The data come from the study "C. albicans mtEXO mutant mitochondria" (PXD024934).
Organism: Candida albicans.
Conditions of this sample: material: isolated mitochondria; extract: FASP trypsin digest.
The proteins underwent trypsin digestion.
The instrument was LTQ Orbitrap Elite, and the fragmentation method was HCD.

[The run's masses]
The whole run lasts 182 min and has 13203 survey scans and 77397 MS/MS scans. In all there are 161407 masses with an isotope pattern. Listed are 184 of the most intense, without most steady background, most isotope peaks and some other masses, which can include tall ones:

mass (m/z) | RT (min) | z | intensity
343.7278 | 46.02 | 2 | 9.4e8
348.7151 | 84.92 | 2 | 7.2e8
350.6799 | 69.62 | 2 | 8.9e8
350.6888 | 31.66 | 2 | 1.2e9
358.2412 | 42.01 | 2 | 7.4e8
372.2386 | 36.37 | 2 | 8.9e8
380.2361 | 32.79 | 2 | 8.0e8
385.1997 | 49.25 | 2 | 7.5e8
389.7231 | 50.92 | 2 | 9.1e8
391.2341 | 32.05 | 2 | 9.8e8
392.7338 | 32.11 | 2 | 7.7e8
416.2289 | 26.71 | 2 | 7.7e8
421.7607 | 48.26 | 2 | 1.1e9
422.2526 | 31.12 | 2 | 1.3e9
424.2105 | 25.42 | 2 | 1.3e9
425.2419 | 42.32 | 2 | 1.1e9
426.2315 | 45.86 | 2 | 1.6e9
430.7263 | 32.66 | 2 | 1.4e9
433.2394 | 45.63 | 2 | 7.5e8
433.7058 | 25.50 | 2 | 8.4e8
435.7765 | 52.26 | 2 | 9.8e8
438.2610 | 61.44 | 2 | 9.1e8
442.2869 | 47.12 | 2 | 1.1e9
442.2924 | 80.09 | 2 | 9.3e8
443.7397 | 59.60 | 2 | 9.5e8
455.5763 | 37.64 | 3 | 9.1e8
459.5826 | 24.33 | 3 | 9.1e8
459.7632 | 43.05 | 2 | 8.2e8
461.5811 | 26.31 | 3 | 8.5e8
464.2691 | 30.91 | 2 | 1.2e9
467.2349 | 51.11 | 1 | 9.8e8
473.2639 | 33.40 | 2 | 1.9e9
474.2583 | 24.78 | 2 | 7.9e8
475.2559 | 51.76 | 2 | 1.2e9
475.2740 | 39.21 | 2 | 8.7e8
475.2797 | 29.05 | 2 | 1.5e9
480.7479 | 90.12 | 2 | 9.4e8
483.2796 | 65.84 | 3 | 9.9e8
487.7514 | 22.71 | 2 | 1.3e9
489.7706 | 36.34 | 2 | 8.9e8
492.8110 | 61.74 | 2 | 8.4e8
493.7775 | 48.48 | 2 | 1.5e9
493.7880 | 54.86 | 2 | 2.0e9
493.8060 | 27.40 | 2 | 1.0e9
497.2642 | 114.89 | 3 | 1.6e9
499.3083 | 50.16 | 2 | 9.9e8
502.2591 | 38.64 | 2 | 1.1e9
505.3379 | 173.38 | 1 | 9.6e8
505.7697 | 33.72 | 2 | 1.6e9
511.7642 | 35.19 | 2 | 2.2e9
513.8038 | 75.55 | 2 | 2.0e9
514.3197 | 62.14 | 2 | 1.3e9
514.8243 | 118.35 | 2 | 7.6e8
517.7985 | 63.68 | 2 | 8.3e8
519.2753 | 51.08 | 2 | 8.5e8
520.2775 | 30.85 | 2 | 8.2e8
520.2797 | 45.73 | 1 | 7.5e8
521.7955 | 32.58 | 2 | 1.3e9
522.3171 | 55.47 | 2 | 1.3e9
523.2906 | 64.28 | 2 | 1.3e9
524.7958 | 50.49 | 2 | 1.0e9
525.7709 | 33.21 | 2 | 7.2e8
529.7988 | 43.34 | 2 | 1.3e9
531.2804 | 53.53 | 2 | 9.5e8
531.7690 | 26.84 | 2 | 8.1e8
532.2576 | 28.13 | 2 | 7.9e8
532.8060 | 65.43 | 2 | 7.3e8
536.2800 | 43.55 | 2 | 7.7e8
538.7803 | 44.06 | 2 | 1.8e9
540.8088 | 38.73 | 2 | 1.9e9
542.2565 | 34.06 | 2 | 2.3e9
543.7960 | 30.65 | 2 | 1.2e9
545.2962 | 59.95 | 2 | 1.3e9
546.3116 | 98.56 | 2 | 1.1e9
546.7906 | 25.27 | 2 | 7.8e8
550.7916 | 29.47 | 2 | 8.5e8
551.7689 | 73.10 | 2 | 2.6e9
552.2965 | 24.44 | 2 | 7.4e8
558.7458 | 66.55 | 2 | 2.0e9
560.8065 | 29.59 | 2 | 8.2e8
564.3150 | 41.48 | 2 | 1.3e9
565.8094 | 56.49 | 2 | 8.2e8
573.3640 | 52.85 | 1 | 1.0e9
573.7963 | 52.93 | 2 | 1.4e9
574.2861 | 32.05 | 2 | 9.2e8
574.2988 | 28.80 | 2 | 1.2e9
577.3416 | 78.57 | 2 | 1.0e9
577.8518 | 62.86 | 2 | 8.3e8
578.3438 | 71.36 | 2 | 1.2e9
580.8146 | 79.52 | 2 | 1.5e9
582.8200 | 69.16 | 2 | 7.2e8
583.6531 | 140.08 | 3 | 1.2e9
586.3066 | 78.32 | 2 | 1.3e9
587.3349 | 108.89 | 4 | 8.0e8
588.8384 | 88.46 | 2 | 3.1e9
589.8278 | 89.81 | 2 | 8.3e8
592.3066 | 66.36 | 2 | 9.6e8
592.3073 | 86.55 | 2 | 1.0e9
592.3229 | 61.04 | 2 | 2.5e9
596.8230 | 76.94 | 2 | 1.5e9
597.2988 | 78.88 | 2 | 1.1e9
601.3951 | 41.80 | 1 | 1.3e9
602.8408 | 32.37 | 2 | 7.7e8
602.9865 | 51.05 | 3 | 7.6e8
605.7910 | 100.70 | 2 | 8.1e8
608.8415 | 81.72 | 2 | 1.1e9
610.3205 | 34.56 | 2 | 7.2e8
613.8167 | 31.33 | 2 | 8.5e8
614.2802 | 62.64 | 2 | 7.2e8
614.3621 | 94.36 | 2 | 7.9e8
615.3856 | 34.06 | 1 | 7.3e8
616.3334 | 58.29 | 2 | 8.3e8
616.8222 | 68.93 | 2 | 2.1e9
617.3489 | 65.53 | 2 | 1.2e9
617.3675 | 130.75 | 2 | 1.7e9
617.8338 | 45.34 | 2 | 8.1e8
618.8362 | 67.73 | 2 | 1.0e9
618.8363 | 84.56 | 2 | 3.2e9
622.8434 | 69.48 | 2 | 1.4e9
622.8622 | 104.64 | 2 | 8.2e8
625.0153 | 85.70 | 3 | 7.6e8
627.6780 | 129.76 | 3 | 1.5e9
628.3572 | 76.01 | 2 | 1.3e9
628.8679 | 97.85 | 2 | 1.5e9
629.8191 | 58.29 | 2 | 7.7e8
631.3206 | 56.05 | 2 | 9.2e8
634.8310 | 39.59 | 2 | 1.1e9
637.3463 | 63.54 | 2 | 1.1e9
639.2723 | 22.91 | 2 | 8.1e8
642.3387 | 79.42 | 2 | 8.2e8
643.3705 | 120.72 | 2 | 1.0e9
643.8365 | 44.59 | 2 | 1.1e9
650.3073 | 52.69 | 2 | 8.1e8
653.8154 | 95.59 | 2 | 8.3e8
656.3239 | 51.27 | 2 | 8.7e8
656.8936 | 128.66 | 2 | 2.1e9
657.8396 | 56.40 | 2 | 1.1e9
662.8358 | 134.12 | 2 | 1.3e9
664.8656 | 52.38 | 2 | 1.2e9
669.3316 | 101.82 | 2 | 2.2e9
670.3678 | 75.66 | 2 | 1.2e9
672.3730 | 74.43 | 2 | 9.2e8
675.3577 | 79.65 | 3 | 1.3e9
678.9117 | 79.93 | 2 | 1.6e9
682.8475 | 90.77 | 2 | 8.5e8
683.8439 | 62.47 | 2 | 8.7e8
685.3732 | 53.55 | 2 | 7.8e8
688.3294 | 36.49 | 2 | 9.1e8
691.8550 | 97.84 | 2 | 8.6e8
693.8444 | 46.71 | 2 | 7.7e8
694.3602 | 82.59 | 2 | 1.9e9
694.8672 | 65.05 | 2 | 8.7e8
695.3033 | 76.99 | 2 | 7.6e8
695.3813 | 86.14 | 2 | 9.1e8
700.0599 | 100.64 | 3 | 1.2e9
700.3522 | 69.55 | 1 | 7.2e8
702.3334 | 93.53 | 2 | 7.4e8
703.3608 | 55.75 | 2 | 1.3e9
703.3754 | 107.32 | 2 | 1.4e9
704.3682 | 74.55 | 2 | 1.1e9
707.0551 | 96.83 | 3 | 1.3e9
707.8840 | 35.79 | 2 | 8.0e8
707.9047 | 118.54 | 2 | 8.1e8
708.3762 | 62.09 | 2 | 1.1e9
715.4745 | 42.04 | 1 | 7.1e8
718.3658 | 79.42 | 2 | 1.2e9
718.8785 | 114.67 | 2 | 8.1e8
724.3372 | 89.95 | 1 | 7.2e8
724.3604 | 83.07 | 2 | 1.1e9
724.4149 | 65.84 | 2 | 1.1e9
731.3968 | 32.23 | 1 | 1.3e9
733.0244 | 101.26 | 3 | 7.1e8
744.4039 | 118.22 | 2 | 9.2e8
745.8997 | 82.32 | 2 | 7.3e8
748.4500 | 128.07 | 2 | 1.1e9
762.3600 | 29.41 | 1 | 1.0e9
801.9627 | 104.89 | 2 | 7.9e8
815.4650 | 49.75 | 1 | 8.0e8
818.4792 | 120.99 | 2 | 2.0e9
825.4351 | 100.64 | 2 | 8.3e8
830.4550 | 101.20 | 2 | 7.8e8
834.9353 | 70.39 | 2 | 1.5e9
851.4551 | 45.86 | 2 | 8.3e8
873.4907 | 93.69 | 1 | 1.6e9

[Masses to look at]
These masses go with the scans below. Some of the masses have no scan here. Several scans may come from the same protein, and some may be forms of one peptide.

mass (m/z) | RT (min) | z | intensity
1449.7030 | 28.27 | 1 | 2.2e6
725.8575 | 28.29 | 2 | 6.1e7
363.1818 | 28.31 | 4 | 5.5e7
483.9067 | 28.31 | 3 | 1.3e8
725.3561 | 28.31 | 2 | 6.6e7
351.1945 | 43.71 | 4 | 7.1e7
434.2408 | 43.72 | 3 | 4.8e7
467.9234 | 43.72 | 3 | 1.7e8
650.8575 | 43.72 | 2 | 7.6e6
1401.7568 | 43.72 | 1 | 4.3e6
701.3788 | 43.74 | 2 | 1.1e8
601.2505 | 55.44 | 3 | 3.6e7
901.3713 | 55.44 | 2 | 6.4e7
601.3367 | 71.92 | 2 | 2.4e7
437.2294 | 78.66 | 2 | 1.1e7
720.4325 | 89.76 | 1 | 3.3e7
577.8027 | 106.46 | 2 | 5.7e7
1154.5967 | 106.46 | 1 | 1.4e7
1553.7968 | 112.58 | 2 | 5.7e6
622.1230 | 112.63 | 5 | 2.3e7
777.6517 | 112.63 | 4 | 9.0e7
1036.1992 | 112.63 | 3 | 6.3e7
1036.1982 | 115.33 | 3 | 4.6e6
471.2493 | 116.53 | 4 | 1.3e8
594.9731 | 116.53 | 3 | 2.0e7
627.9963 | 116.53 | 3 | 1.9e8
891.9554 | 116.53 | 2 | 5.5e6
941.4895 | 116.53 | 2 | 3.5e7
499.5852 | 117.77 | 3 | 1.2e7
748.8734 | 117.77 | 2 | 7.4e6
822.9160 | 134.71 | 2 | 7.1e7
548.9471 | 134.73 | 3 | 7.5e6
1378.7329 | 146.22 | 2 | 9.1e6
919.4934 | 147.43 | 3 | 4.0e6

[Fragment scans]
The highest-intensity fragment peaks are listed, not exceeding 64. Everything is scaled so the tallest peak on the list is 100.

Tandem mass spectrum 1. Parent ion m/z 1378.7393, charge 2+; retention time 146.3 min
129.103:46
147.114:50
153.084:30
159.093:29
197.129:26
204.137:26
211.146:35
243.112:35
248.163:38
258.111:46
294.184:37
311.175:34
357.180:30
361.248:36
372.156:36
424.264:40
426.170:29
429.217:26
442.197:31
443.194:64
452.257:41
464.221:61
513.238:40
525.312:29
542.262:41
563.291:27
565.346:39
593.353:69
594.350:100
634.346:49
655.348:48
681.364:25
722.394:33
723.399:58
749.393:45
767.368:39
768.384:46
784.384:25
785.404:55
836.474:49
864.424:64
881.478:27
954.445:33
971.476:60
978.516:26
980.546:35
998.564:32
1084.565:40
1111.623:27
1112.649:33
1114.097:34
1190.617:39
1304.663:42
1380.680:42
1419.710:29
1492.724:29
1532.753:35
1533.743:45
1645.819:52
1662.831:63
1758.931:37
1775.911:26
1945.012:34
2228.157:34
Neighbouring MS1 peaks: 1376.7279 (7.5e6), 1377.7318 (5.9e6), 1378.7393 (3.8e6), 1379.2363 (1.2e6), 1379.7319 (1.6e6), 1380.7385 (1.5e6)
Proposed peptide: LPVNTSSLSVLLNNNGGVIDDC(+57.02)IITK
Confidence in the match: firm
Alternative assignments: n/a
Annotation: 129.103: y1-H2O | 147.114: y1 | 211.146: b2 | 248.163: y2 | 311.175: internal PVN | 361.248: y3 | 424.264: b4 | 525.312: b5 | 681.364: b7-H2O | 749.393: y6 | 864.424: y7 | 881.478: b9-H2O | 980.546: b10-H2O | 998.564: b10 | 1190.617: y11 | 1304.663: y12 | 1532.753: y14 | 1645.819: y15 | 1758.931: y16 | 1945.012: y18

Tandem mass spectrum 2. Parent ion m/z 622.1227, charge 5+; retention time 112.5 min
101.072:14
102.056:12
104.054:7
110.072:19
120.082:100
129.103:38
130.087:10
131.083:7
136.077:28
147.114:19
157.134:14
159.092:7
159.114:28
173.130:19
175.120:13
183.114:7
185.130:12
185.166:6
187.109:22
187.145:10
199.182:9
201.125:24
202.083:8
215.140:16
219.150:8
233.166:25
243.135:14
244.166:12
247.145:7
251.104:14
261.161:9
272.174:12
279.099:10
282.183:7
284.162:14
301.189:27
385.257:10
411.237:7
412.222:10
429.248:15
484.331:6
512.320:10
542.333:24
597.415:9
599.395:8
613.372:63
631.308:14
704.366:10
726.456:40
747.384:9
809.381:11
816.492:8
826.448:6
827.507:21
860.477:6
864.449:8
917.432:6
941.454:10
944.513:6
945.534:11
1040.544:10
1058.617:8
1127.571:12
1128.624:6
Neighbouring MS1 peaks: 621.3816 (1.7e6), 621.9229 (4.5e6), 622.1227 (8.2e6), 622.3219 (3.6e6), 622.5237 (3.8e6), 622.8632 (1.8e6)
Proposed peptide: FIKDEASQFNSVNHNTFEGTLLAIQGPK isolated at M+1
Confidence in the match: fair
Alternative assignments: FIKDEASQFNSVNHN(+0.98)TFEGTLLAIQGPK, speculative; FIKDEASQFN(+0.98)SVNHNTFEGTLLAIQGPK, speculative; FIKDEASQFNSVN(+0.98)HNTFEGTLLAIQGPK, speculative
Either deamidation, or the instrument picked a heavier isotope.
Annotation under the best match: 101.072: Imm-Q | 102.056: Imm-E | 110.072: Imm-H | 120.082: Imm-F | 129.103: y1-H2O | 130.087: y1-NH3 | 147.114: y1 | 157.134: internal LA-CO | 159.114: internal SV-CO | 185.130: internal LA | 187.109: internal SV | 187.145: internal TL-CO | 202.083: internal NS | 215.140: internal TL | 233.166: a2 | 244.166: y2 | 261.161: b2 | 284.162: y3-NH3 | 301.189: y3 | 411.237: y4-H2O | 412.222: y4-NH3 | 429.248: y4 | 542.333: y5 | 613.372: y6 | 704.366: b6 | 726.456: y7

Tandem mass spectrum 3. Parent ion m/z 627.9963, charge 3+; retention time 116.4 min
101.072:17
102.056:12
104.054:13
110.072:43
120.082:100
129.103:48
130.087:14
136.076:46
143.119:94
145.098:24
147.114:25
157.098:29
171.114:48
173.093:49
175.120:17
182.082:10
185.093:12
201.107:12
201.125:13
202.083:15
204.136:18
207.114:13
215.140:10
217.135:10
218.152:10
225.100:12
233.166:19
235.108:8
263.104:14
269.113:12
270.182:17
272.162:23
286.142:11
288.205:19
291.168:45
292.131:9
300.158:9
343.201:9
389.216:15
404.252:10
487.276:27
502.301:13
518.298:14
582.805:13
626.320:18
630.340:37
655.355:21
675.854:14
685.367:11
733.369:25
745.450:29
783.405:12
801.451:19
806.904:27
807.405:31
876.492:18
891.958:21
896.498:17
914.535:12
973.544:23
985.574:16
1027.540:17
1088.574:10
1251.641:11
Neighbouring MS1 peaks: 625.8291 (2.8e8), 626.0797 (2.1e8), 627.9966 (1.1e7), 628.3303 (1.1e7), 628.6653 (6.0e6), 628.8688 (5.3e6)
Proposed peptide: VGLFDVSHMLQHNISGK
Confidence in the match: firm
Alternative assignments: n/a
Annotation: 101.072: Imm-Q | 104.054: Imm-M | 110.072: Imm-H | 120.082: Imm-F | 129.103: a2 | 130.087: y1-NH3 | 143.119: internal GL-CO | 147.114: y1 | 157.098: b2 | 171.114: internal GL | 201.125: internal IS | 204.136: y2 | 225.100: internal SH | 235.108: internal FD-CO | 263.104: internal FD | 270.182: b3 | 291.168: y3 | 404.252: y4 | 518.298: y5 | 582.805: y10^2+ | 626.320: y11^2+ | 655.355: y6 | 675.854: y12^2+ | 733.369: y13^2+ | 806.904: y14^2+ | 807.405: y14^2+ M+1 | 891.958: y16^2+ | 896.498: y8 | 1027.540: y9 | 1251.641: y11
Another precursor seems to contribute: TAVALDAILNQK, charge 2, m/z 628.87; its peaks: 173.093: b2 | 272.162: b3 | 343.201: b4 | 389.216: y3 | 502.301: y4 | 801.451: y7 | 914.535: y8 | 985.574: y9

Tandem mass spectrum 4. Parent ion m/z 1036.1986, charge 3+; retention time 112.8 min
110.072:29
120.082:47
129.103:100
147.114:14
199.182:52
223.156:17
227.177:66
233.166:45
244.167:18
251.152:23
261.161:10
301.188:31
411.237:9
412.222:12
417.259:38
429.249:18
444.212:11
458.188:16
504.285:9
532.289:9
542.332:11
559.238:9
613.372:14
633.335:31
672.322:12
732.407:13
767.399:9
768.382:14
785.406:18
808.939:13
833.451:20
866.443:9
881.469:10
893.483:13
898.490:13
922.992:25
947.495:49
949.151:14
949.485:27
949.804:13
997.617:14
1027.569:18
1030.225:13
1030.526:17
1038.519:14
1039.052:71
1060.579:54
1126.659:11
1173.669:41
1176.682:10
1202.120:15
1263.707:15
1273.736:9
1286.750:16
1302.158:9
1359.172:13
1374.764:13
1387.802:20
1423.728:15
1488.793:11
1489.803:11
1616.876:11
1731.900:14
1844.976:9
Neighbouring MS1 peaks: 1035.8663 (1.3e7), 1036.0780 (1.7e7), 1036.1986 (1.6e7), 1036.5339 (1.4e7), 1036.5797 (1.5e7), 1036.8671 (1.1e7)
Proposed peptide: FIKDEASQFNSVNHNTFEGTLLAIQGPK isolated at M+1
Confidence in the match: tentative
Alternative assignments: FIKDEASQFNSVNHN(+0.98)TFEGTLLAIQGPK, speculative; FIKDEASQFNSVN(+0.98)HNTFEGTLLAIQGPK, speculative
Either deamidation, or the instrument picked a heavier isotope.
Annotation under the best match: 110.072: Imm-H | 120.082: Imm-F | 129.103: y1-H2O | 147.114: y1 | 233.166: a2 | 244.167: y2 | 261.161: b2 | 301.188: y3 | 411.237: y4-H2O | 412.222: y4-NH3 | 429.249: y4 | 444.212: internal KDEA | 504.285: b4 | 542.332: y5 | 613.372: y6 | 633.335: b5 | 949.151: y26^3+ | 949.485: y26^3+ M+1 | 997.617: y10 | 1126.659: y11 | 1273.736: y12 | 1359.172: y25^2+ | 1374.764: y13 | 1488.793: y14 | 1489.803: y14 M+1

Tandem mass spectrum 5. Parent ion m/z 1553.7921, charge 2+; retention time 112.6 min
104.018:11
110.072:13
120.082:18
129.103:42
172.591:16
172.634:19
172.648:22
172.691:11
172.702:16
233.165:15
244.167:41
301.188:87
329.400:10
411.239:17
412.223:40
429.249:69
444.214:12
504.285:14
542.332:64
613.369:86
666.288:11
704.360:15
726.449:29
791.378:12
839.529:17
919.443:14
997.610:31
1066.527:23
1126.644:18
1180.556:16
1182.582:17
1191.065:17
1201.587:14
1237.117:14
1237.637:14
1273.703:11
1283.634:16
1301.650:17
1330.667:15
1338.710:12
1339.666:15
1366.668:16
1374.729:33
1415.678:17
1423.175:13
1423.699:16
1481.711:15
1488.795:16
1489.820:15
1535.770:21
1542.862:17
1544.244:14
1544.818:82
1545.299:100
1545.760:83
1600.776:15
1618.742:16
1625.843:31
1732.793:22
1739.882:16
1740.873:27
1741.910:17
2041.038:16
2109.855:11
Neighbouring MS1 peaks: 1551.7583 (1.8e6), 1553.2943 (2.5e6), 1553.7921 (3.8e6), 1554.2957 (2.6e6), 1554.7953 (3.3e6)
Proposed peptide: FIKDEASQFNSVN(+0.98)HNTFEGTLLAIQGPK
Confidence in the match: firm
Alternative assignments: n/a
Annotation: 110.072: Imm-H | 120.082: Imm-F | 129.103: y1-H2O | 233.165: a2 | 244.167: y2 | 301.188: y3 | 411.239: y4-H2O | 412.223: y4-NH3 | 429.249: y4 | 504.285: b4 | 542.332: y5 | 613.369: y6 | 704.360: b6 | 726.449: y7 | 839.529: y8 | 919.443: b8 | 997.610: y10 | 1066.527: b9 | 1126.644: y11 | 1180.556: b10 | 1191.065: b21^2+ | 1237.637: y23^2+ | 1273.703: y12 | 1330.667: b24-H2O^2+ | 1339.666: b24^2+ | 1366.668: b12 | 1423.175: b26-H2O^2+ | 1423.699: y26^2+ | 1481.711: b13 | 1488.795: y14 | 1618.742: b14 | 1625.843: y15 | 1732.793: b15 | 1740.873: y16 | 2041.038: y19

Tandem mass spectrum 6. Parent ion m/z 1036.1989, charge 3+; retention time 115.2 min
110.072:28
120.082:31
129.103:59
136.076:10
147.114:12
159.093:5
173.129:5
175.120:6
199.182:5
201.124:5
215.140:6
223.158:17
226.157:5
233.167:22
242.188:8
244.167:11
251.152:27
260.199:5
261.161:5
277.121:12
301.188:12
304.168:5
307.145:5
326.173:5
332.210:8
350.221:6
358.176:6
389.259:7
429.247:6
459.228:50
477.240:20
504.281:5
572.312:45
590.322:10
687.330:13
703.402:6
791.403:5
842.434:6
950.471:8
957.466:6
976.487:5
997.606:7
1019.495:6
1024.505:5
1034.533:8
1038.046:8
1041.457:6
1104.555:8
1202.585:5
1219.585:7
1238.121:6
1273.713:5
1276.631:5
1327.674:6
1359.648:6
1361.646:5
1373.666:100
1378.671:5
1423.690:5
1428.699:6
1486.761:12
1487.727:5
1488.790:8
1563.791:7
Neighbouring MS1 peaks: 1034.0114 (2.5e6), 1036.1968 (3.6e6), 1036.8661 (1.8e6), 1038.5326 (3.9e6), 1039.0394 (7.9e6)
Proposed peptide: FIKDEASQFNSVNHNTFEGTLLAIQGPK isolated at M+1
Confidence in the match: fair
Alternative assignments: FIKDEASQFNSVN(+0.98)HNTFEGTLLAIQGPK, speculative; FIKDEASQFN(+0.98)SVNHNTFEGTLLAIQGPK, speculative
Annotation under the best match: 110.072: Imm-H | 120.082: Imm-F | 129.103: y1-H2O | 147.114: y1 | 226.157: y2-H2O | 233.167: a2 | 244.167: y2 | 261.161: b2 | 301.188: y3 | 389.259: b3 | 429.247: y4 | 504.281: b4 | 687.330: b6-NH3 | 791.403: b7 | 997.606: y10 | 1238.121: b22-H2O^2+ | 1273.713: y12 | 1488.790: y14

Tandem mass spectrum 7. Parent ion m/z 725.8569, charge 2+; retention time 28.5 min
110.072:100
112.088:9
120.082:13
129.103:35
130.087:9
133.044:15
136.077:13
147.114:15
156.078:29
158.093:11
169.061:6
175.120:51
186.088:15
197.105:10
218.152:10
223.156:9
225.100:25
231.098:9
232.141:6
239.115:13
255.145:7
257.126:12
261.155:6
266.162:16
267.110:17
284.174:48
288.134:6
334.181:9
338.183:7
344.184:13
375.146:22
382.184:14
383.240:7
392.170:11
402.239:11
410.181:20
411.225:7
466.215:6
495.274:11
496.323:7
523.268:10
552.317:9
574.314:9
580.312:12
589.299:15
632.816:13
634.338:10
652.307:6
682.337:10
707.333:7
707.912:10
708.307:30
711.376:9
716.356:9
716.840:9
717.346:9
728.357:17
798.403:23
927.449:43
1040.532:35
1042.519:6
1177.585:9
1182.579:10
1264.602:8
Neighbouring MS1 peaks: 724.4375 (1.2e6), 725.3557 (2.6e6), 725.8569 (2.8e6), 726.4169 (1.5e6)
Proposed peptide: GQSHIESHNWVR isolated at M+1
Confidence in the match: firm
Alternative assignments: n/a
Annotation: 110.072: Imm-H | 112.088: Imm-R-NH3 | 158.093: a2 | 169.061: b2-NH3 | 175.120: y1 | 186.088: b2 | 197.105: internal SH-CO | 225.100: internal SH | 338.183: internal SHI | 382.184: a4 | 392.170: b4-H2O | 410.181: b4 | 523.268: b5 | 574.314: y4 | 589.299: y9^2+ | 632.816: y10^2+ | 652.307: b6 | 711.376: y5 | 716.356: parent-H2O^2+ | 716.840: parent-NH3^2+ | 717.346: parent-NH3^2+ M+1 | 798.403: y6 | 927.449: y7 | 1040.532: y8 | 1177.585: y9

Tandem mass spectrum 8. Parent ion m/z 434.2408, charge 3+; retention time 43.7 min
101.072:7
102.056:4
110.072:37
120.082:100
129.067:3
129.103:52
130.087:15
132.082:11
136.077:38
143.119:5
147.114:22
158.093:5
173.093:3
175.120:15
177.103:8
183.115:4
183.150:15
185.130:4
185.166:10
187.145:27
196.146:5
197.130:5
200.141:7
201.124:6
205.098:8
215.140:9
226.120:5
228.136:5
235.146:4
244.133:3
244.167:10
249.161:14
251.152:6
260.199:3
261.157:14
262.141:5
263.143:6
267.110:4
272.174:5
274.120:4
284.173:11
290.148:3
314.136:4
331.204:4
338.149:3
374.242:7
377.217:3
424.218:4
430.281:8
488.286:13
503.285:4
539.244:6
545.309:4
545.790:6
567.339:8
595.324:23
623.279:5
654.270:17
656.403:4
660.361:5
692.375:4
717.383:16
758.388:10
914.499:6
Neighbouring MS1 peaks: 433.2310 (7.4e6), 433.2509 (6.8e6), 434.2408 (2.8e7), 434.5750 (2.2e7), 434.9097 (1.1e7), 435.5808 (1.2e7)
Proposed peptide: PLHEAHIELGGK
Confidence in the match: good
Alternative assignments: n/a
Annotation: 102.056: Imm-E | 110.072: Imm-H | 129.103: y1-H2O | 130.087: y1-NH3 | 147.114: y1 | 183.150: a2 | 244.133: y3-NH3 | 261.157: y3 | 374.242: y4 | 377.217: y7^2+ | 503.285: y5 | 545.790: y10^2+

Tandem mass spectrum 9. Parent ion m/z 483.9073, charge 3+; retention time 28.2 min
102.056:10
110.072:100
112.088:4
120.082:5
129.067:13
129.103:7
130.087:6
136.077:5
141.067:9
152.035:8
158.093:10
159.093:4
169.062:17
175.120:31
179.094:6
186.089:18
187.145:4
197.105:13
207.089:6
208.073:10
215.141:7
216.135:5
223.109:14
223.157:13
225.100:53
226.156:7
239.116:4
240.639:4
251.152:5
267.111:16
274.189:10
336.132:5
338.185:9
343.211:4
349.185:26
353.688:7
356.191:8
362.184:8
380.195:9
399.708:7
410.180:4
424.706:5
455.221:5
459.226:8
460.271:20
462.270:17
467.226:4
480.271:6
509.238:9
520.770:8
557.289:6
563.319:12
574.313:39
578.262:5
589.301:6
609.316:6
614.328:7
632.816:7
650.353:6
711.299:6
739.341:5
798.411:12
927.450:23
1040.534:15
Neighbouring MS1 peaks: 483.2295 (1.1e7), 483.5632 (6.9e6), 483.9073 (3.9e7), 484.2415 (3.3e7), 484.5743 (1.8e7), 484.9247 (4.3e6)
Proposed peptide: GQSHIESHNWVR
Confidence in the match: firm
Alternative assignments: n/a
Annotation: 102.056: Imm-E | 110.072: Imm-H | 112.088: Imm-R-NH3 | 158.093: a2 | 159.093: Imm-W | 169.062: b2-NH3 | 175.120: y1 | 186.089: b2 | 197.105: internal SH-CO | 207.089: internal SH-H2O | 223.157: internal HI-CO | 225.100: internal SH | 251.152: internal HI | 274.189: y2 | 338.185: internal SHI | 356.191: y5^2+ | 362.184: internal HIE-H2O | 380.195: internal HIE | 399.708: y6^2+ | 410.180: b4 | 455.221: y7-H2O^2+ | 460.271: y3 | 467.226: internal SHIE | 520.770: y8^2+ | 557.289: y4-NH3 | 574.313: y4 | 589.301: y9^2+ | 632.816: y10^2+ | 739.341: b7 | 798.411: y6 | 927.450: y7 | 1040.534: y8

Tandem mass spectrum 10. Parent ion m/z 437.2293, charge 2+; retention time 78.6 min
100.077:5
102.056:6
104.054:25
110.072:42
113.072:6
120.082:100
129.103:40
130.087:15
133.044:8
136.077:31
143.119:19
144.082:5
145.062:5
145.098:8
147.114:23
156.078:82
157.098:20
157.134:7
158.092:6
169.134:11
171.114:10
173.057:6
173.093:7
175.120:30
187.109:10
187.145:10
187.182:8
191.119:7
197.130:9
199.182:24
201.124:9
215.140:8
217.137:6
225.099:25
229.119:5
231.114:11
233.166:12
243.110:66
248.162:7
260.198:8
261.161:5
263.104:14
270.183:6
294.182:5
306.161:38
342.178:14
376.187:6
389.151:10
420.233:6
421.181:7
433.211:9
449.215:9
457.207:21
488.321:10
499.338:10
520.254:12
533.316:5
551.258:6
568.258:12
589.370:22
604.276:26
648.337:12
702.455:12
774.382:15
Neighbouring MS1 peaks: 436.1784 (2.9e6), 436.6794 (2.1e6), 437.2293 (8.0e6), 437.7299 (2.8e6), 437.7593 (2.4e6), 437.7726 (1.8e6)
Compared with scan 3, this peptide measures about 1008.52 Da lighter. Recurring here: that scan's b2 and b3. Shifted by that mass: scan 3's y11 to 243.110 (y2 here).
Proposed peptide: VGLFDVSH
Confidence in the match: firm
Alternative assignments: n/a
Annotation: 110.072: Imm-H | 120.082: Imm-F | 129.103: a2 | 143.119: internal GL-CO | 156.078: y1 | 157.098: b2 | 171.114: internal GL | 187.109: internal VS | 225.099: y2-H2O | 233.166: internal LF-CO | 243.110: y2 | 261.161: internal LF | 263.104: internal FD | 270.183: b3 | 342.178: y3 | 376.187: internal LFD | 433.211: internal GLFD | 457.207: y4 | 604.276: y5 | 774.382: y7

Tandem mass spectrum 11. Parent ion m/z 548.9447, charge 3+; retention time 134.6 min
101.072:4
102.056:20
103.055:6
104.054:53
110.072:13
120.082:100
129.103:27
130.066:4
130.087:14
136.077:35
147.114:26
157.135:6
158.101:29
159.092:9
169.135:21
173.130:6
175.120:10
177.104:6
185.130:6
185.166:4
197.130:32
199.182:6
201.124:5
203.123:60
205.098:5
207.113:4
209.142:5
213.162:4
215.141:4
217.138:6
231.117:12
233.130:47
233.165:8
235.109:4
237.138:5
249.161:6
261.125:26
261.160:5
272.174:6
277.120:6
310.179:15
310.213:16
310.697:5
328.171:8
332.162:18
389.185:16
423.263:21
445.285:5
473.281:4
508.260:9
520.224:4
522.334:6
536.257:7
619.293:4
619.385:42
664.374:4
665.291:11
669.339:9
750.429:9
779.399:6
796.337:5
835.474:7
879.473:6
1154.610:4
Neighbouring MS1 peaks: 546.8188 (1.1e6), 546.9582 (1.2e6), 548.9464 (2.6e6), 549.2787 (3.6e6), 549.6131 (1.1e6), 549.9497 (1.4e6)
Proposed peptide: MVPYAGFEMPVLYK
Confidence in the match: firm
Alternative assignments: n/a
Annotation: 102.056: Imm-E | 104.054: Imm-M | 120.082: Imm-F | 129.103: y1-H2O | 130.087: y1-NH3 | 136.077: Imm-Y | 147.114: y1 | 169.135: internal VP-CO | 177.104: internal GF-CO | 185.166: internal VL-CO | 197.130: internal VP | 203.123: a2 | 205.098: internal GF | 207.113: internal YA-CO | 213.162: internal VL | 231.117: b2 | 233.130: internal PY-CO | 235.109: internal YA | 261.125: internal PY | 277.120: internal FE | 310.179: y2 | 310.213: internal PVL | 328.171: b3 | 332.162: internal PYA | 389.185: internal PYAG | 423.263: y3 | 473.281: internal PVLY | 522.334: y4 | 536.257: internal PYAGF | 619.293: b6 | 619.385: y5 | 750.429: y6 | 879.473: y7 | 1154.610: y10

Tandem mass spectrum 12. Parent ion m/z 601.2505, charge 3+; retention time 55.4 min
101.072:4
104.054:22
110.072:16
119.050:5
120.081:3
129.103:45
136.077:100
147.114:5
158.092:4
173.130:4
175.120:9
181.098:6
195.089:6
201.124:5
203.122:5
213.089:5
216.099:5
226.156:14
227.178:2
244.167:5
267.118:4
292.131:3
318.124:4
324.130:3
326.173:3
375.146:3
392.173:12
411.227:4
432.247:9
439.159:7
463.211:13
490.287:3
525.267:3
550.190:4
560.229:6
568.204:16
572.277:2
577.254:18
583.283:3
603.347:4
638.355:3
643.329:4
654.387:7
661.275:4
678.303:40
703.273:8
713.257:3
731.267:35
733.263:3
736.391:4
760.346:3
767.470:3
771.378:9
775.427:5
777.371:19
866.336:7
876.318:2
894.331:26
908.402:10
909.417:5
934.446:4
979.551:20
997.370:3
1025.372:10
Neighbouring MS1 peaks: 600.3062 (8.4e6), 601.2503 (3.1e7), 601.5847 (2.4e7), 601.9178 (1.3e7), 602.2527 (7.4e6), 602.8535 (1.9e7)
Proposed peptide: HGEDEYYMVTNAGC(+57.02)R
Confidence in the match: firm
Alternative assignments: n/a
Annotation: 104.054: Imm-M | 110.072: Imm-H | 136.077: Imm-Y | 158.092: y1-NH3 | 173.130: internal VT-CO | 175.120: y1 | 195.089: b2 | 201.124: internal VT | 216.099: internal TN | 318.124: y2-NH3 | 324.130: b3 | 375.146: y3-NH3 | 392.173: y3 | 439.159: b4 | 463.211: y4 | 550.190: b5-H2O | 560.229: y5-NH3 | 568.204: b5 | 577.254: y5 | 661.275: y6-NH3 | 678.303: y6 | 703.273: a6 | 713.257: b6-H2O | 731.267: b6 | 760.346: y7-NH3 | 777.371: y7 | 866.336: a7 | 876.318: b7-H2O | 894.331: b7 | 1025.372: b8

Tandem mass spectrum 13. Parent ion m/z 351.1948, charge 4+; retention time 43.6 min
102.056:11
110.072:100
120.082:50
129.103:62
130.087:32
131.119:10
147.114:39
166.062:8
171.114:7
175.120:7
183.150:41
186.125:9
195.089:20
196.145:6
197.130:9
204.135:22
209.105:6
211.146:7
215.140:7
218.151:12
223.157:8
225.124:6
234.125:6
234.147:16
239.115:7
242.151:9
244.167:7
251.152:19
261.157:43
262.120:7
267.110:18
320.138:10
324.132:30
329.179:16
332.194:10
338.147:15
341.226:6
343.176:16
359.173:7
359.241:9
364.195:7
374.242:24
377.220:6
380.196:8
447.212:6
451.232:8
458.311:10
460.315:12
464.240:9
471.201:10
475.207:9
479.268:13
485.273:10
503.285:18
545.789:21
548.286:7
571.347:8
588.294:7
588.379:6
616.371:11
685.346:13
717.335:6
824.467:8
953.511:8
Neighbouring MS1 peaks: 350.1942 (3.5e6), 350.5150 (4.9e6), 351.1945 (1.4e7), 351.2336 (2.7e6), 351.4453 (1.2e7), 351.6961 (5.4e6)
Against scan 8, the neutral mass is about 101.05 Da heavier. The two peak together, so the shorter may have broken off the longer in the ion source. Shared peaks include scan 8's y1, y3, y4, y5, y7^2+ and y10^2+.
Proposed peptide: TPLHEAHIELGGK
Confidence in the match: firm
Alternative assignments: n/a
Annotation: 102.056: Imm-E | 110.072: Imm-H | 129.103: y1-H2O | 130.087: y1-NH3 | 147.114: y1 | 171.114: a2 | 186.125: y2-H2O | 204.135: y2 | 261.157: y3 | 320.138: internal HEA-H2O | 338.147: internal HEA | 364.195: y10^3+ | 374.242: y4 | 377.220: y7^2+ | 380.196: internal LHE | 451.232: internal LHEA | 475.207: internal HEAH | 485.273: y5-H2O | 503.285: y5 | 545.789: y10^2+ | 548.286: internal PLHEA | 616.371: y6 | 685.346: internal PLHEAH | 824.467: y8 | 953.511: y9

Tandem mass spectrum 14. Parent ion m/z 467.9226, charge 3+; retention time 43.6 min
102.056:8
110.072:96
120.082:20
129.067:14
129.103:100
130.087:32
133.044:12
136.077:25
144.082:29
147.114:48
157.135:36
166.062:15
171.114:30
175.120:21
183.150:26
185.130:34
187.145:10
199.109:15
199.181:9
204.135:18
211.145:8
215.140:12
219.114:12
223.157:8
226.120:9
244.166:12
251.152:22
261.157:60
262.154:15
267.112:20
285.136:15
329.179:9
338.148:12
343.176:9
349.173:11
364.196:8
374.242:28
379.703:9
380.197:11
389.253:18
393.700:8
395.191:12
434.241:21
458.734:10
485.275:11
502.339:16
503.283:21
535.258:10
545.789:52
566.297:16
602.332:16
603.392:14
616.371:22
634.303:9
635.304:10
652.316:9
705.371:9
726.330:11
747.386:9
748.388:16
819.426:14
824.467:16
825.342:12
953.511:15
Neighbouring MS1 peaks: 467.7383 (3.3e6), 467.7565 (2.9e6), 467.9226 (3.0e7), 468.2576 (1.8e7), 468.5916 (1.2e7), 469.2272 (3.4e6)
The same neutral mass as scan 13, at another charge and at about the same time. The peaks in common include scan 13's y3, y4, y5, y6, y8, y9, y10^2+ and y10^3+.
Proposed peptide: TPLHEAHIELGGK
Confidence in the match: firm
Alternative assignments: n/a
Annotation: 102.056: Imm-E | 110.072: Imm-H | 129.103: y1-H2O | 130.087: y1-NH3 | 147.114: y1 | 171.114: a2 | 199.109: b2 | 204.135: y2 | 261.157: y3 | 338.148: internal HEA | 364.196: y10^3+ | 374.242: y4 | 380.197: internal LHE | 393.700: b7^2+ | 434.241: y12^3+ | 485.275: y5-H2O | 503.283: y5 | 545.789: y10^2+ | 602.332: y11^2+ | 616.371: y6 | 824.467: y8 | 953.511: y9

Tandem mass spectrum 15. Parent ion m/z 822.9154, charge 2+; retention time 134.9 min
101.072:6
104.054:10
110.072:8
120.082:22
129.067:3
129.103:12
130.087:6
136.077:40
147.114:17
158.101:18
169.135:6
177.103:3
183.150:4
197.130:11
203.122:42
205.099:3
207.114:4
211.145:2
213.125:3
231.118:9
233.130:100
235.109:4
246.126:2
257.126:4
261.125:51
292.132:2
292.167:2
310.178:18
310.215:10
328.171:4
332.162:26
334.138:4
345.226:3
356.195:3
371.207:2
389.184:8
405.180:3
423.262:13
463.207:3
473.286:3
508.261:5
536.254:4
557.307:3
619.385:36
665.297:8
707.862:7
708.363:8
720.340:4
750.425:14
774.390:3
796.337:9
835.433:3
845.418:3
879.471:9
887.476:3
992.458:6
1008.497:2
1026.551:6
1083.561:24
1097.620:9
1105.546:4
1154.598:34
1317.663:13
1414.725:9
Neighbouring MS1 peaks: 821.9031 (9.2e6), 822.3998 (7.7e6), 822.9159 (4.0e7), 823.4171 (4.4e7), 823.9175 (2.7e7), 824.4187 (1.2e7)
Same neutral mass as scan 11, in a different charge state and at about the same time. Recurring here: that scan's b3, y1, y2, y3, y5, y6, y7 and y10.
Proposed peptide: MVPYAGFEMPVLYK
Confidence in the match: firm
Alternative assignments: n/a
Annotation: 101.072: internal AG-CO | 104.054: Imm-M | 120.082: Imm-F | 129.067: internal AG | 129.103: y1-H2O | 130.087: y1-NH3 | 136.077: Imm-Y | 147.114: y1 | 169.135: internal VP-CO | 177.103: internal GF-CO | 197.130: internal VP | 203.122: a2 | 205.099: internal GF | 207.114: internal YA-CO | 231.118: b2 | 233.130: internal PY-CO | 235.109: internal YA | 261.125: internal PY | 292.132: internal YAG | 292.167: y2-H2O | 310.178: y2 | 310.215: internal PVL | 328.171: b3 | 332.162: internal PYA | 389.184: internal PYAG | 405.180: internal AGFE | 423.262: y3 | 536.254: internal PYAGF | 619.385: y5 | 665.297: internal PYAGFE | 707.862: y12^2+ | 708.363: y12^2+ M+1 | 750.425: y6 | 879.471: y7 | 1083.561: y9 | 1154.598: y10 | 1317.663: y11 | 1414.725: y12

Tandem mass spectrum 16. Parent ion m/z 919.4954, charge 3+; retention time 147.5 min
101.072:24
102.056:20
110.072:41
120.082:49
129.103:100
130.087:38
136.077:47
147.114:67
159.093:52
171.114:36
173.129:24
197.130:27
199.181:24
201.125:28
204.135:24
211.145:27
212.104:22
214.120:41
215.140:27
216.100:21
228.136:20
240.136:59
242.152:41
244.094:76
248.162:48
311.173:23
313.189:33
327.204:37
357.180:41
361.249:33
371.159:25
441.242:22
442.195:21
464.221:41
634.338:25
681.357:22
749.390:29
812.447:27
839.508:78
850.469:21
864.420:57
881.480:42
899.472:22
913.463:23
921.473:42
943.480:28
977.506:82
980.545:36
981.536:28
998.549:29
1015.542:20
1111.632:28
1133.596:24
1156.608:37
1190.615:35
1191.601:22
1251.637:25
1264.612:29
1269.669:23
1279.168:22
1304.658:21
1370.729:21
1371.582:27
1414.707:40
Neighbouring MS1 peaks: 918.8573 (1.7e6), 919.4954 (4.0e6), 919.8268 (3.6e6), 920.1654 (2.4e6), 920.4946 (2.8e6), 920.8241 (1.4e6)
Same neutral mass as scan 1, in a different charge state. Shared peaks include that scan's b10, y1, y2, y3, y6, y7, y11 and y12.
Proposed peptide: LPVNTSSLSVLLNNNGGVIDDC(+57.02)IITK
Confidence in the match: firm
Alternative assignments: n/a
Annotation: 129.103: y1-H2O | 130.087: y1-NH3 | 147.114: y1 | 211.145: b2 | 214.120: internal GGV | 248.162: y2 | 311.173: internal PVN | 327.204: internal GGVI | 361.249: y3 | 681.357: b7-H2O | 749.390: y6 | 812.447: b8 | 864.420: y7 | 881.480: b9-H2O | 977.506: y8 | 980.545: b10-H2O | 981.536: b10-NH3 | 998.549: b10 | 1111.632: b11 | 1133.596: y10 | 1190.615: y11 | 1304.658: y12

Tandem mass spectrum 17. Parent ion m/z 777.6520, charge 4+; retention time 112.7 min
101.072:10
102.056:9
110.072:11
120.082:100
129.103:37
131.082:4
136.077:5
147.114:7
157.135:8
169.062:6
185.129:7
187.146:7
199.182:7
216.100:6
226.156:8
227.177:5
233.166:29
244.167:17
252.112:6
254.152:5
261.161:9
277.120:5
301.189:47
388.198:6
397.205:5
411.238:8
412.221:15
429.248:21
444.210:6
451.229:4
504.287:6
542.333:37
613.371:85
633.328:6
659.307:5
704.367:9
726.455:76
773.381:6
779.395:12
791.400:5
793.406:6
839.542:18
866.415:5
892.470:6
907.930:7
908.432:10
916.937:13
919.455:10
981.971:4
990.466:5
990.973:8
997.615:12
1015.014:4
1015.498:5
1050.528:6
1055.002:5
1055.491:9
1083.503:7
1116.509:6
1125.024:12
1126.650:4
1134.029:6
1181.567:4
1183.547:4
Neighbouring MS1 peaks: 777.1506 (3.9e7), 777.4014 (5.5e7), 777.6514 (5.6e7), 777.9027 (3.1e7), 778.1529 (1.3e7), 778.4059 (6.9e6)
Proposed peptide: FIKDEASQFNSVNHNTFEGTLLAIQGPK isolated at M+2
Confidence in the match: firm
Alternative assignments: n/a
Annotation: 101.072: Imm-Q | 102.056: Imm-E | 110.072: Imm-H | 120.082: Imm-F | 129.103: y1-H2O | 147.114: y1 | 157.135: internal LA-CO | 185.129: internal LA | 199.182: internal LL-CO | 216.100: internal SQ | 226.156: y2-H2O | 227.177: internal LL | 233.166: a2 | 244.167: y2 | 252.112: internal NH | 261.161: b2 | 277.120: internal FE | 301.189: y3 | 411.238: y4-H2O | 412.221: y4-NH3 | 429.248: y4 | 444.210: internal KDEA | 451.229: b8-H2O^2+ | 504.287: b4 | 542.333: y5 | 613.371: y6 | 633.328: b5 | 704.367: b6 | 726.455: y7 | 773.381: b7-H2O | 791.400: b7 | 839.542: y8 | 866.415: b15^2+ | 907.930: b16-H2O^2+ | 908.432: b16-NH3^2+ | 916.937: b16^2+ | 919.455: b8 | 990.466: b17^2+ | 990.973: b17^2+ M+1 | 997.615: y10 | 1055.002: b18^2+ | 1083.503: b19^2+ | 1125.024: b20-H2O^2+ | 1126.650: y11 | 1134.029: b20^2+ | 1181.567: b21-H2O^2+

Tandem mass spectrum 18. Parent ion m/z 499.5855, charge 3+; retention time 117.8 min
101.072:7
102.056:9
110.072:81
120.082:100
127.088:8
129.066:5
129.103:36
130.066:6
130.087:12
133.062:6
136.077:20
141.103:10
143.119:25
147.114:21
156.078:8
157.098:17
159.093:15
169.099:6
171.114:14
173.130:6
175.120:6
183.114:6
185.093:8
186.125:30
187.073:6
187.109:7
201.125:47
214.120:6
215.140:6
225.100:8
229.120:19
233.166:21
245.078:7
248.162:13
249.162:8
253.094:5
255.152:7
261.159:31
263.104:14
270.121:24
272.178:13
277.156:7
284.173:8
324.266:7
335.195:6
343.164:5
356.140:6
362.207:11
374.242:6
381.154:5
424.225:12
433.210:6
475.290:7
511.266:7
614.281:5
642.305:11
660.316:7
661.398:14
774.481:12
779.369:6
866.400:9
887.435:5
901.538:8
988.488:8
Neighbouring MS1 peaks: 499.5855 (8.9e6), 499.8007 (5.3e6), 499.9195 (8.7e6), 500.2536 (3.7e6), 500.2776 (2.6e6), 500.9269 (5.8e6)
Compared with scan 3, the neutral mass is about 385.23 Da lighter. The peaks in common include scan 3's b2. Shifted by that mass: scan 3's y5 to 133.062 (y1 here), y6 to 270.121 (y2 here), y8 to 511.266 (y4 here), y9 to 642.305 (y5 here), y11 to 866.400 (y7 here).
Proposed peptide: VGLFDVSHMLQHN
Confidence in the match: firm
Alternative assignments: n/a
Annotation: 101.072: Imm-Q | 110.072: Imm-H | 120.082: Imm-F | 129.103: a2 | 133.062: y1 | 157.098: b2 | 253.094: y2-NH3 | 270.121: y2 | 356.140: internal SHM | 381.154: y3-NH3 | 433.210: internal GLFD | 511.266: y4 | 614.281: y10^2+ | 642.305: y5 | 779.369: y6 | 866.400: y7

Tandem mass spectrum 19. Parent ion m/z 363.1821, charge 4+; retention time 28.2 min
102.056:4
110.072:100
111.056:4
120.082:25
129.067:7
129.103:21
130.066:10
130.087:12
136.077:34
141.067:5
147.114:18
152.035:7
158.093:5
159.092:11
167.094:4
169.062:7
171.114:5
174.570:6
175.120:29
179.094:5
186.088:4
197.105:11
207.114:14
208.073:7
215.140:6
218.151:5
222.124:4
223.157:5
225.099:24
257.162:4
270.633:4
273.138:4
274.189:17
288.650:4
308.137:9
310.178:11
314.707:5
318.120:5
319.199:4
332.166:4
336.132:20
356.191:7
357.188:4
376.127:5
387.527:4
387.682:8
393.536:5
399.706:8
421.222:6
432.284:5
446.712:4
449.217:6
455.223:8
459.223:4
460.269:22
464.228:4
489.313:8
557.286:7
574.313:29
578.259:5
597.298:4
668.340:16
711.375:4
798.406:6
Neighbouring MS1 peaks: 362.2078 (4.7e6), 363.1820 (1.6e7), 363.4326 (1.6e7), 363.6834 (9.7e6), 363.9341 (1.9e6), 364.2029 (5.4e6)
Same neutral mass as scan 9, in a different charge state and at about the same time. Shared peaks include scan 9's b2, y1, y2, y3, y4, y5^2+, y6 and y6^2+.
Proposed peptide: GQSHIESHNWVR
Confidence in the match: firm
Alternative assignments: n/a
Annotation: 102.056: Imm-E | 110.072: Imm-H | 158.093: a2 | 159.092: Imm-W | 169.062: b2-NH3 | 175.120: y1 | 186.088: b2 | 197.105: internal SH-CO | 222.124: y3-NH3^2+ | 225.099: internal SH | 257.162: y2-NH3 | 274.189: y2 | 356.191: y5^2+ | 399.706: y6^2+ | 455.223: y7-H2O^2+ | 460.269: y3 | 464.228: y7^2+ | 557.286: y4-NH3 | 574.313: y4 | 711.375: y5 | 798.406: y6

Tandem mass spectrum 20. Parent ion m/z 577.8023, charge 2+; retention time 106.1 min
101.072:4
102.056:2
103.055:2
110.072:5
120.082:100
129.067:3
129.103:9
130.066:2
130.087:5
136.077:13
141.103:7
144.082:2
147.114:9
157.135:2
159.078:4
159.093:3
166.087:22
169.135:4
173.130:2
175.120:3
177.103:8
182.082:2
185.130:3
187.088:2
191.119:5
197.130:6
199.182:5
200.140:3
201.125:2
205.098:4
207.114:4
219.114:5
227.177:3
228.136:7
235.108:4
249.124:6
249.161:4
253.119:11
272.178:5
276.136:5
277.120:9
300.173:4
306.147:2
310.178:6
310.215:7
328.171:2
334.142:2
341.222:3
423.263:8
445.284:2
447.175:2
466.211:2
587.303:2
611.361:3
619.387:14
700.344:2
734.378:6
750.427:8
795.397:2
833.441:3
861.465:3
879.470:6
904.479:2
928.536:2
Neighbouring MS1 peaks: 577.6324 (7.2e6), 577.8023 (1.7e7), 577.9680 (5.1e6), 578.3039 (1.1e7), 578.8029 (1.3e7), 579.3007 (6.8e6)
Compared with scan 11, the neutral mass is about 490.22 Da lighter. Recurring here: scan 11's y1, y2, y3, y5, y6 and y7. Shifted by that mass: scan 11's b6 to 129.067 (b2 here).
Proposed peptide: AGFEMPVLYK
Confidence in the match: firm
Alternative assignments: n/a
Annotation: 101.072: a2 | 102.056: Imm-E | 120.082: Imm-F | 129.067: b2 | 129.103: y1-H2O | 130.087: y1-NH3 | 136.077: Imm-Y | 147.114: y1 | 169.135: internal PV-CO | 177.103: internal GF-CO | 197.130: internal PV | 205.098: internal GF | 249.124: internal FE-CO | 276.136: b3 | 277.120: internal FE | 310.178: y2 | 310.215: internal PVL | 328.171: internal MPV | 334.142: internal GFE | 423.263: y3 | 619.387: y5 | 750.427: y6 | 861.465: y7-H2O | 879.470: y7

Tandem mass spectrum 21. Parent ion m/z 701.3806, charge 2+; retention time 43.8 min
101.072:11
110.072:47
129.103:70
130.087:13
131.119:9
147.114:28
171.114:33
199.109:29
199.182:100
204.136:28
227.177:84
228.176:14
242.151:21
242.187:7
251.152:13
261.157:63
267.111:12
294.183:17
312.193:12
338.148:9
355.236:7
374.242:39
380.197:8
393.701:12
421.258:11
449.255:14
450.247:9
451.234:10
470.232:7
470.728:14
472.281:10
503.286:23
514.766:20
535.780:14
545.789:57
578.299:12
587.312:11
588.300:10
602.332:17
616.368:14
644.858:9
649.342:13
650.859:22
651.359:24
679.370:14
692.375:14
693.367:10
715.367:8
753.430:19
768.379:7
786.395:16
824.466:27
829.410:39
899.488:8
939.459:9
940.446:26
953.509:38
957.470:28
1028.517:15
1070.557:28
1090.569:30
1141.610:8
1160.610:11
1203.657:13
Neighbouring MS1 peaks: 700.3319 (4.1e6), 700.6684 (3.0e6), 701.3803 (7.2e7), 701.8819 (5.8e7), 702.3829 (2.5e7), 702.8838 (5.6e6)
The same neutral mass as scan 14, in a different charge state and at about the same time. Shared peaks include scan 14's y3, y4, y5, y6, y8, y9, y10^2+ and y11^2+.
Proposed peptide: TPLHEAHIELGGK
Confidence in the match: firm
Alternative assignments: n/a
Annotation: 110.072: Imm-H | 129.103: y1-H2O | 130.087: y1-NH3 | 147.114: y1 | 171.114: a2 | 199.109: b2 | 204.136: y2 | 251.152: internal LH | 261.157: y3 | 267.111: internal HE | 294.183: b3-H2O | 312.193: b3 | 338.148: internal HEA | 374.242: y4 | 380.197: internal LHE | 393.701: b7^2+ | 421.258: a4 | 449.255: b4 | 450.247: b8^2+ | 451.234: internal LHEA | 503.286: y5 | 514.766: b9^2+ | 545.789: y10^2+ | 578.299: b5 | 602.332: y11^2+ | 616.368: y6 | 650.859: y12^2+ | 651.359: y12^2+ M+1 | 692.375: parent-H2O^2+ | 753.430: y7 | 768.379: b7-H2O | 786.395: b7 | 824.466: y8 | 899.488: b8 | 953.509: y9 | 1028.517: b9 | 1090.569: y10 | 1141.610: b10 | 1203.657: y11

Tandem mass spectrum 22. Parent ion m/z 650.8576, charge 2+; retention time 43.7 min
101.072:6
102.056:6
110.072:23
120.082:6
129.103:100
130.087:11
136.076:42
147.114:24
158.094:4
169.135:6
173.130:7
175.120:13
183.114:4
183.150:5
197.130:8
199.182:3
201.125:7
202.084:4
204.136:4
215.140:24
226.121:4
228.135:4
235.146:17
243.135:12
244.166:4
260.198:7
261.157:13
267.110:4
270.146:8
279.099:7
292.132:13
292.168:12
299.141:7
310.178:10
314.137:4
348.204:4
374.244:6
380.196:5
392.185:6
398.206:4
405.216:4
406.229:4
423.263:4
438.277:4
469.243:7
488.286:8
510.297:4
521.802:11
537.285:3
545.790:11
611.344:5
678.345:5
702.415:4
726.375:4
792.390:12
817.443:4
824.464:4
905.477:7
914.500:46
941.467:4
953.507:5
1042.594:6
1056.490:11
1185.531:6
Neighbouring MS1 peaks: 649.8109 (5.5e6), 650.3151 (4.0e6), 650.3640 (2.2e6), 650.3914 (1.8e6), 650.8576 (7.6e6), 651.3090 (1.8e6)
The same neutral mass as scan 8, at another charge and at about the same time. The peaks in common include scan 8's y1, y3, y4 and y10^2+.
Proposed peptide: PLHEAHIELGGK
Confidence in the match: good
Alternative assignments: n/a
Annotation: 102.056: Imm-E | 110.072: Imm-H | 129.103: y1-H2O | 130.087: y1-NH3 | 147.114: y1 | 183.150: a2 | 204.136: y2 | 261.157: y3 | 348.204: b3 | 374.244: y4 | 537.285: y10-NH3^2+ | 545.790: y10^2+ | 824.464: y8 | 953.507: y9

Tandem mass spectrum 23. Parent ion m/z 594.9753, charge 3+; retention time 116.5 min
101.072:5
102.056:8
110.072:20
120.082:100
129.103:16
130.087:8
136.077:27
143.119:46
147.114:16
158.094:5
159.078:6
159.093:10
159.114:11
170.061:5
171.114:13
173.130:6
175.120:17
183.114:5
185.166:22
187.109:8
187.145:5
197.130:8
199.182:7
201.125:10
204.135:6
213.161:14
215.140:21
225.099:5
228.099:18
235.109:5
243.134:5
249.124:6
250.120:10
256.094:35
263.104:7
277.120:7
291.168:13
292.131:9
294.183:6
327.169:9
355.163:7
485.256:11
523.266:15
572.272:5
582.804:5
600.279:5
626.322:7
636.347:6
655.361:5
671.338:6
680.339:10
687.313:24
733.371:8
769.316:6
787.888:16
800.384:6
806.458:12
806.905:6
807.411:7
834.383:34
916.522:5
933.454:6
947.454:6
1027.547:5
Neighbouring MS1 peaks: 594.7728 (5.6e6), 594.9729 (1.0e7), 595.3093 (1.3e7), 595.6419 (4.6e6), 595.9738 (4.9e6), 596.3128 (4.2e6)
Compared with scan 3, the neutral mass is about 99.06 Da lighter. The two peak together, so the shorter may have broken off the longer in the ion source. Shared peaks include that scan's y2, y3, y6, y9, y10^2+, y11^2+, y13^2+ and y14^2+. Moved by the same mass: scan 3's b3 to 171.114 (b2 here).
Proposed peptide: GLFDVSHMLQHNISGK
Confidence in the match: firm
Alternative assignments: n/a
Annotation: 101.072: Imm-Q | 110.072: Imm-H | 120.082: Imm-F | 129.103: y1-H2O | 130.087: y1-NH3 | 143.119: a2 | 147.114: y1 | 171.114: b2 | 187.109: y2-NH3 | 204.135: y2 | 291.168: y3 | 582.804: y10^2+ | 626.322: y11^2+ | 655.361: y6 | 733.371: y13^2+ | 806.905: y14^2+ | 807.411: y14^2+ M+1 | 1027.547: y9

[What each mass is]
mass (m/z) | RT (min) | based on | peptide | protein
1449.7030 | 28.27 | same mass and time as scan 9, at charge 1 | GQSHIESHNWVR | GCV1
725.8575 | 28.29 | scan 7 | GQSHIESHNWVR isolated at M+1 | GCV1
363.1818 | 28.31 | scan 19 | GQSHIESHNWVR | GCV1
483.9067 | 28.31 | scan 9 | GQSHIESHNWVR | GCV1
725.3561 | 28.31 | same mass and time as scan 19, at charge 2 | GQSHIESHNWVR | GCV1
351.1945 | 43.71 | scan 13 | TPLHEAHIELGGK | GCV1
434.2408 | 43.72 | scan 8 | PLHEAHIELGGK | GCV1
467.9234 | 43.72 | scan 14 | TPLHEAHIELGGK | GCV1
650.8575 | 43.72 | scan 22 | PLHEAHIELGGK | GCV1
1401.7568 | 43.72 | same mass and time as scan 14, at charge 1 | TPLHEAHIELGGK | GCV1
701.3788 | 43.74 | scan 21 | TPLHEAHIELGGK | GCV1
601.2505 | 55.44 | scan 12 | HGEDEYYMVTNAGC(+57.02)R | GCV1
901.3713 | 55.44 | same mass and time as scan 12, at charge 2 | HGEDEYYMVTNAGC(+57.02)R | GCV1
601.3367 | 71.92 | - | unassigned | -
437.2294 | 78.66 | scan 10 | VGLFDVSH | GCV1
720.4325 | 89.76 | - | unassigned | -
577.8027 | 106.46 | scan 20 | AGFEMPVLYK | GCV1
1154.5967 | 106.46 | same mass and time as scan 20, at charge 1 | AGFEMPVLYK | GCV1
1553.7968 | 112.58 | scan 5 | FIKDEASQFNSVN(+0.98)HNTFEGTLLAIQGPK | GCV1
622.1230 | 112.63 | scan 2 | FIKDEASQFNSVNHNTFEGTLLAIQGPK isolated at M+1 (uncertain) | GCV1
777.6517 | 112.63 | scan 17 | FIKDEASQFNSVNHNTFEGTLLAIQGPK isolated at M+2 | GCV1
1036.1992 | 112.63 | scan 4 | FIKDEASQFNSVNHNTFEGTLLAIQGPK isolated at M+1 (uncertain) | GCV1
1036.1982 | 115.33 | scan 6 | FIKDEASQFNSVNHNTFEGTLLAIQGPK isolated at M+1 (modification uncertain) | GCV1
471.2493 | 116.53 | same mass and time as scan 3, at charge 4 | VGLFDVSHMLQHNISGK | GCV1
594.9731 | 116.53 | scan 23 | GLFDVSHMLQHNISGK | GCV1
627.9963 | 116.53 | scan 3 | VGLFDVSHMLQHNISGK | GCV1
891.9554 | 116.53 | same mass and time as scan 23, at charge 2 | GLFDVSHMLQHNISGK | GCV1
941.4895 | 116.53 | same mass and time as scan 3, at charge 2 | VGLFDVSHMLQHNISGK | GCV1
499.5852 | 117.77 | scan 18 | VGLFDVSHMLQHN | GCV1
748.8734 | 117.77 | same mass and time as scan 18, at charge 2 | VGLFDVSHMLQHN | GCV1
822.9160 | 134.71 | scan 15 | MVPYAGFEMPVLYK | GCV1
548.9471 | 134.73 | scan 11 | MVPYAGFEMPVLYK | GCV1
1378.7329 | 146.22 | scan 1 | LPVNTSSLSVLLNNNGGVIDDC(+57.02)IITK | GCV1
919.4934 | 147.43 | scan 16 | LPVNTSSLSVLLNNNGGVIDDC(+57.02)IITK | GCV1

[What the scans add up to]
- Scans 1, 2, 3, 4, 5, 6, 7, 8, 9, 10, 11, 12, 13, 14, 15, 16, 17, 18, 19, 20, 21, 22 and 23: 12 peptides of Aminomethyltransferase (GCV1, A0A1D8PPW9). These scans cover residues 19-57, 60-76, 93-133 and 139-166 of its 394 residues.